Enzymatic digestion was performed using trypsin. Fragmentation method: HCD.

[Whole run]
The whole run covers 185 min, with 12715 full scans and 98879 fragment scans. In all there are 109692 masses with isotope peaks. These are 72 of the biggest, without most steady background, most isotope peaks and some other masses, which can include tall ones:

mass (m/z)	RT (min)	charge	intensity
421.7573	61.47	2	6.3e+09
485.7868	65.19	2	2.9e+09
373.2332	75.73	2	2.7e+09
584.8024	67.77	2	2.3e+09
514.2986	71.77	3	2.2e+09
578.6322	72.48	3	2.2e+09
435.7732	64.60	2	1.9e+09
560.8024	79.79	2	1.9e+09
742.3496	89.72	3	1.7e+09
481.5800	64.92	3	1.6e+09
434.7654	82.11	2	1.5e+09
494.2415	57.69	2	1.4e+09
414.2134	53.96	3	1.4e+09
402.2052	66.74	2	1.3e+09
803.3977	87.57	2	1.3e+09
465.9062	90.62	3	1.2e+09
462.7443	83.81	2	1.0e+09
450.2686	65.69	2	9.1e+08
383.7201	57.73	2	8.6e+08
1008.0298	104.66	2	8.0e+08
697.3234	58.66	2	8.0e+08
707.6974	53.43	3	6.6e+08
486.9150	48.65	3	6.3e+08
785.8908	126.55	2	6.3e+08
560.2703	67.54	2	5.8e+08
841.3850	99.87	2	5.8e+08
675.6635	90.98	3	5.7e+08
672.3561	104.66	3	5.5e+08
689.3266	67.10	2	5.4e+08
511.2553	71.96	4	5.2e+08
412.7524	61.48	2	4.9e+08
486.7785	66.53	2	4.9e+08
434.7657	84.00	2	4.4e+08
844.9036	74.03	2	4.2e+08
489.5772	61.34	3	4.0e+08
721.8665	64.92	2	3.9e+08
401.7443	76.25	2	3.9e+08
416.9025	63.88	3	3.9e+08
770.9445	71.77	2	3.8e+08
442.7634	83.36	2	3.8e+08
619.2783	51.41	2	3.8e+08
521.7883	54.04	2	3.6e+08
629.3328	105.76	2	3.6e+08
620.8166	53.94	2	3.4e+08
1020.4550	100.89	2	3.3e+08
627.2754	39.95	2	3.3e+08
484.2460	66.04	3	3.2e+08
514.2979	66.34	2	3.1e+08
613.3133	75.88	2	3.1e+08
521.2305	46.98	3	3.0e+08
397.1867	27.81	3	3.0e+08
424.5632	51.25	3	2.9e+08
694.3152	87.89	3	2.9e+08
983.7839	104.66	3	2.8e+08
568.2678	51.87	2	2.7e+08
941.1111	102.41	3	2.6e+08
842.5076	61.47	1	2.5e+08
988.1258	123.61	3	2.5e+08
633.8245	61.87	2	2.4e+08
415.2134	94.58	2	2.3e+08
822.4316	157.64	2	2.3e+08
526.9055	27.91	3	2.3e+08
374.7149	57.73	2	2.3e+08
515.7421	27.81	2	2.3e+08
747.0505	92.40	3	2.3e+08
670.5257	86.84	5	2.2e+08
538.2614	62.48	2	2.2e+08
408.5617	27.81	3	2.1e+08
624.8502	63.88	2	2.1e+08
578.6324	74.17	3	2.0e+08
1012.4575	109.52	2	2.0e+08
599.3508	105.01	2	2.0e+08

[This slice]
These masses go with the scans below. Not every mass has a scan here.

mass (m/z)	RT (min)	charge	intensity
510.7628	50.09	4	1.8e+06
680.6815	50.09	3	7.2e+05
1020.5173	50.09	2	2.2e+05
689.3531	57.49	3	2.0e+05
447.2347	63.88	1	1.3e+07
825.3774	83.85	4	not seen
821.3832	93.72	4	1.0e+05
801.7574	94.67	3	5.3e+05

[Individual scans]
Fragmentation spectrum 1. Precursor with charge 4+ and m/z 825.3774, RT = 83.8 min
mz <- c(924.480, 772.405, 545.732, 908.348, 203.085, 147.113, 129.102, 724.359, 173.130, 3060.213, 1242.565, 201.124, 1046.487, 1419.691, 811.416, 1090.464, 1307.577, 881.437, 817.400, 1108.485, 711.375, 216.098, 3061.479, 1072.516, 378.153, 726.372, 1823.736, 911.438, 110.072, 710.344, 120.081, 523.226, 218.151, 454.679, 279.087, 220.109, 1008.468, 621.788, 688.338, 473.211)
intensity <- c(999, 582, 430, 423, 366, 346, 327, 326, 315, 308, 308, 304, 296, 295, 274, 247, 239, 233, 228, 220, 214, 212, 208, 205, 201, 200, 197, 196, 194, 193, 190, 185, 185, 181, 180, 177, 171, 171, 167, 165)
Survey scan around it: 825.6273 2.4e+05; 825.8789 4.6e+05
Assignment: M(ox)MVDKDGDVTVTNDGATILSMM(diox)DVDHQIAK
Estimated confidence: 15%
Could also be: M(ox)MVDKDGDVTVTNDGATILSM(diox)MDVDHQIAK 15%; MM(ox)VDKDGDVTVTNDGATILSM(diox)MDVDHQIAK 10%; none of these 60%
Same sequence; the site is what is uncertain.
Marked peaks (first sequence):
- 545.732: b10-H2O++
- 908.348: b8+
- 147.113: y1+
- 129.102: y1-H2O+
- 201.124: y2-NH3+
- 1046.487: y19++
- 1090.464: b10-H2O+
- 881.437: y16++
- 817.400: y14++
- 1108.485: b10+
- 711.375: y6+
- 378.153: b3+
- 110.072: imm. H
- 710.344: y12++
- 218.151: y2+
- 454.679: b8++
- 279.087: b2+

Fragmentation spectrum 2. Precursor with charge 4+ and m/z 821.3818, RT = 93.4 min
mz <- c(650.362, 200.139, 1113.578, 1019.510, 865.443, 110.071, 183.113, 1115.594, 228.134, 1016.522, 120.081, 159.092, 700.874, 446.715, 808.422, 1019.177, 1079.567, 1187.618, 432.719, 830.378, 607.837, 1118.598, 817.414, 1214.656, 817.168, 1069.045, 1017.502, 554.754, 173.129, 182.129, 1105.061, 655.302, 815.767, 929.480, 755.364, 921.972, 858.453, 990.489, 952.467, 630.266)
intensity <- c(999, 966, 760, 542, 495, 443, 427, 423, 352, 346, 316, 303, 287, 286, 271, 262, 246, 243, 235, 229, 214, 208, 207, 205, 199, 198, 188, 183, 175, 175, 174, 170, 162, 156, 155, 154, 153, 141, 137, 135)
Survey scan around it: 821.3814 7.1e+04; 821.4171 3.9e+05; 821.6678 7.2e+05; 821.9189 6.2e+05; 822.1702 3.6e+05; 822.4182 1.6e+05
Assignment: no peptide assigned

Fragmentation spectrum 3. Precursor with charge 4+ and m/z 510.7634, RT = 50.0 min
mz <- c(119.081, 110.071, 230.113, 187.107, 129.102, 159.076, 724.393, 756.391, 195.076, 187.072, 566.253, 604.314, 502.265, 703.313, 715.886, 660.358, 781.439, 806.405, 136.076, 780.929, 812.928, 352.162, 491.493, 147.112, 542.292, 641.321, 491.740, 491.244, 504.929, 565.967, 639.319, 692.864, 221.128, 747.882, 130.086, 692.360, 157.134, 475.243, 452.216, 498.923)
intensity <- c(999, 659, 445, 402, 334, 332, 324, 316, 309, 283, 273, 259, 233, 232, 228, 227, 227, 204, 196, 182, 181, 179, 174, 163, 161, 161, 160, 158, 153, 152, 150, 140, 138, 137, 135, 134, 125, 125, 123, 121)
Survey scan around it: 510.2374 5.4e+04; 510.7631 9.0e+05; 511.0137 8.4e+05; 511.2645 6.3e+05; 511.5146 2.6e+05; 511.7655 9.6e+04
Assignment: TQDALQQRPSVLHNTGM(ox)K
Estimated confidence: 99%
Could also be: none found
Marked peaks:
- 110.071: imm. H
- 230.113: b2+
- 187.107: internal SV
- 129.102: y1-H2O+
- 159.076: internal TG
- 724.393: y13-CH4SO++
- 756.391: y13++
- 187.072: internal DA
- 566.253: y5+
- 604.314: y16+++
- 703.313: y6+
- 660.358: b12-H2O++
- 780.929: y14-CH4SO++
- 812.928: y14++
- 352.162: y6++
- 147.112: y1+
- 542.292: y14+++
- 565.967: y15+++
- 639.319: b6-H2O+
- 692.864: y12++ isotope
- 747.882: y13-NH3++
- 130.086: y1-NH3+
- 692.360: y12++
- 452.216: y4+

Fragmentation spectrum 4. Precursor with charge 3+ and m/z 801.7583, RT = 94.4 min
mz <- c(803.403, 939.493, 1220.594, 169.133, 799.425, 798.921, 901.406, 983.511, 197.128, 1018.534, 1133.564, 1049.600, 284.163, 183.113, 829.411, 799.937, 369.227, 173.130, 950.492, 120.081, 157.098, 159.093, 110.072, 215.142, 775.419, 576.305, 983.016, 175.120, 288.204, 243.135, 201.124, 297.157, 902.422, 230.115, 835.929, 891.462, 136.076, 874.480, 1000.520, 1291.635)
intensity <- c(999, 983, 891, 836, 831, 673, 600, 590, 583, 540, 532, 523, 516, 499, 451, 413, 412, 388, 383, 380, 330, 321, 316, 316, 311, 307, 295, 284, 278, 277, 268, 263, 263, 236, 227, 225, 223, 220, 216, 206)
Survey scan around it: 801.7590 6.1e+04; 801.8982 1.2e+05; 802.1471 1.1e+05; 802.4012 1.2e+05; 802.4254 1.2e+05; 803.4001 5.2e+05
Assignment: LEPVSPPSPPHTDPELELVPPR
Estimated confidence: 90%
Could also be: none found
Marked peaks:
- 939.493: y17++
- 799.425: y14++ isotope
- 798.921: y14++
- 983.511: b10-H2O+
- 1049.600: y9+
- 284.163: internal PVS
- 369.227: y3+
- 110.072: imm. H
- 215.142: a2+
- 983.016: y18++
- 175.120: y1+
- 243.135: b2+

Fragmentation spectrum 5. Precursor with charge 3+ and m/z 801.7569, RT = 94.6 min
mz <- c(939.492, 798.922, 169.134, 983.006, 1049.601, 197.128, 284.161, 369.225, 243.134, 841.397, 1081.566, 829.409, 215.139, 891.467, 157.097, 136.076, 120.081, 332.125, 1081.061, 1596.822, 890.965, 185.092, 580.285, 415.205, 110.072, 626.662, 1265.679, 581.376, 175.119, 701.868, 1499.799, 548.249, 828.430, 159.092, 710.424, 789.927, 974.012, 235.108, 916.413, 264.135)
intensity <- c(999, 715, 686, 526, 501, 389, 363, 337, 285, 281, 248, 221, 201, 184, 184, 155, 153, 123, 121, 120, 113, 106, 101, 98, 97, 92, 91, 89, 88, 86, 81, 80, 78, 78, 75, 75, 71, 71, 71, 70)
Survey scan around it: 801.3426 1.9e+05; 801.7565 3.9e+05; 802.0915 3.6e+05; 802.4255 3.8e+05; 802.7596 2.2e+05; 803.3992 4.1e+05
Same precursor as scan 4 and at about the same time. The peaks in common include scan 4's b2+, y1+, y3+, y9+, y14++, y17++ and y18++.
Assignment: LEPVSPPSPPHTDPELELVPPR
Estimated confidence: 99%
Could also be: none found
Marked peaks:
- 939.492: y17++
- 798.922: y14++
- 169.134: internal PV-CO
- 983.006: y18++
- 1049.601: y9+
- 197.128: internal PV
- 284.161: internal PVS
- 369.225: y3+
- 243.134: b2+
- 1081.566: y20++ isotope
- 215.139: a2+
- 891.467: y16++ isotope
- 157.097: internal SP-CO
- 1081.061: y20++
- 1596.822: y14+
- 890.965: y16++
- 185.092: internal SP
- 110.072: imm. H
- 1265.679: y11+
- 581.376: y5+
- 175.119: y1+
- 701.868: y12++
- 1499.799: y13+
- 548.249: internal PPHTD
- 710.424: y6+
- 974.012: y18-H2O++

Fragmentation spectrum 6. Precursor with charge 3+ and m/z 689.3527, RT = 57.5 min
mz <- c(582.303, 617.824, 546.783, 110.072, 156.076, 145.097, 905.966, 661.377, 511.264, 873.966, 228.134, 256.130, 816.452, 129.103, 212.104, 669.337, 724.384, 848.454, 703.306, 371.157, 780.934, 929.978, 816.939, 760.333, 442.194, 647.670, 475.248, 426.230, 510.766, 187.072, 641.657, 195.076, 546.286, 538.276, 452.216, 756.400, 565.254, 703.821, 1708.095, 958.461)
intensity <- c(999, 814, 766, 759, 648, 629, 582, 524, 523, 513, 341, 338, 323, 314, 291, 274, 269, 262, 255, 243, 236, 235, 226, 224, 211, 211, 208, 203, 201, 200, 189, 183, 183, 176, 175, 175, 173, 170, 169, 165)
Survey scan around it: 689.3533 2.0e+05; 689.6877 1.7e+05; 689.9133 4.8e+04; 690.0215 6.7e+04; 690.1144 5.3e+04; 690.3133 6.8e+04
Assignment: (+26)-TQDALQQRPSVLHNTGM(ox)K
Estimated confidence: 35%
Could also be: none of these 65%
Marked peaks:
- 110.072: imm. H
- 905.966: y16++
- 873.966: y16-CH4SO++
- 228.134: a2+
- 256.130: b2+
- 816.452: y15-CH4SO++
- 129.103: y1-H2O+
- 848.454: y15++
- 371.157: b3+
- 442.194: b4+
- 475.248: b8-H2O++
- 452.216: y4+

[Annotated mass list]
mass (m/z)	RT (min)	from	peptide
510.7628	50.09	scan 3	TQDALQQRPSVLHNTGM(ox)K
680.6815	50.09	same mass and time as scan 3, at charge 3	TQDALQQRPSVLHNTGM(ox)K
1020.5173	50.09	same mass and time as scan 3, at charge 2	TQDALQQRPSVLHNTGM(ox)K
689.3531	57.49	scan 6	(+26)-TQDALQQRPSVLHNTGM(ox)K (only a guess)
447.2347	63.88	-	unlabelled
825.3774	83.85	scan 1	M(ox)MVDKDGDVTVTNDGATILSMM(diox)DVDHQIAK (only a guess)
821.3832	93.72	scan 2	unlabelled
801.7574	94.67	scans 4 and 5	LEPVSPPSPPHTDPELELVPPR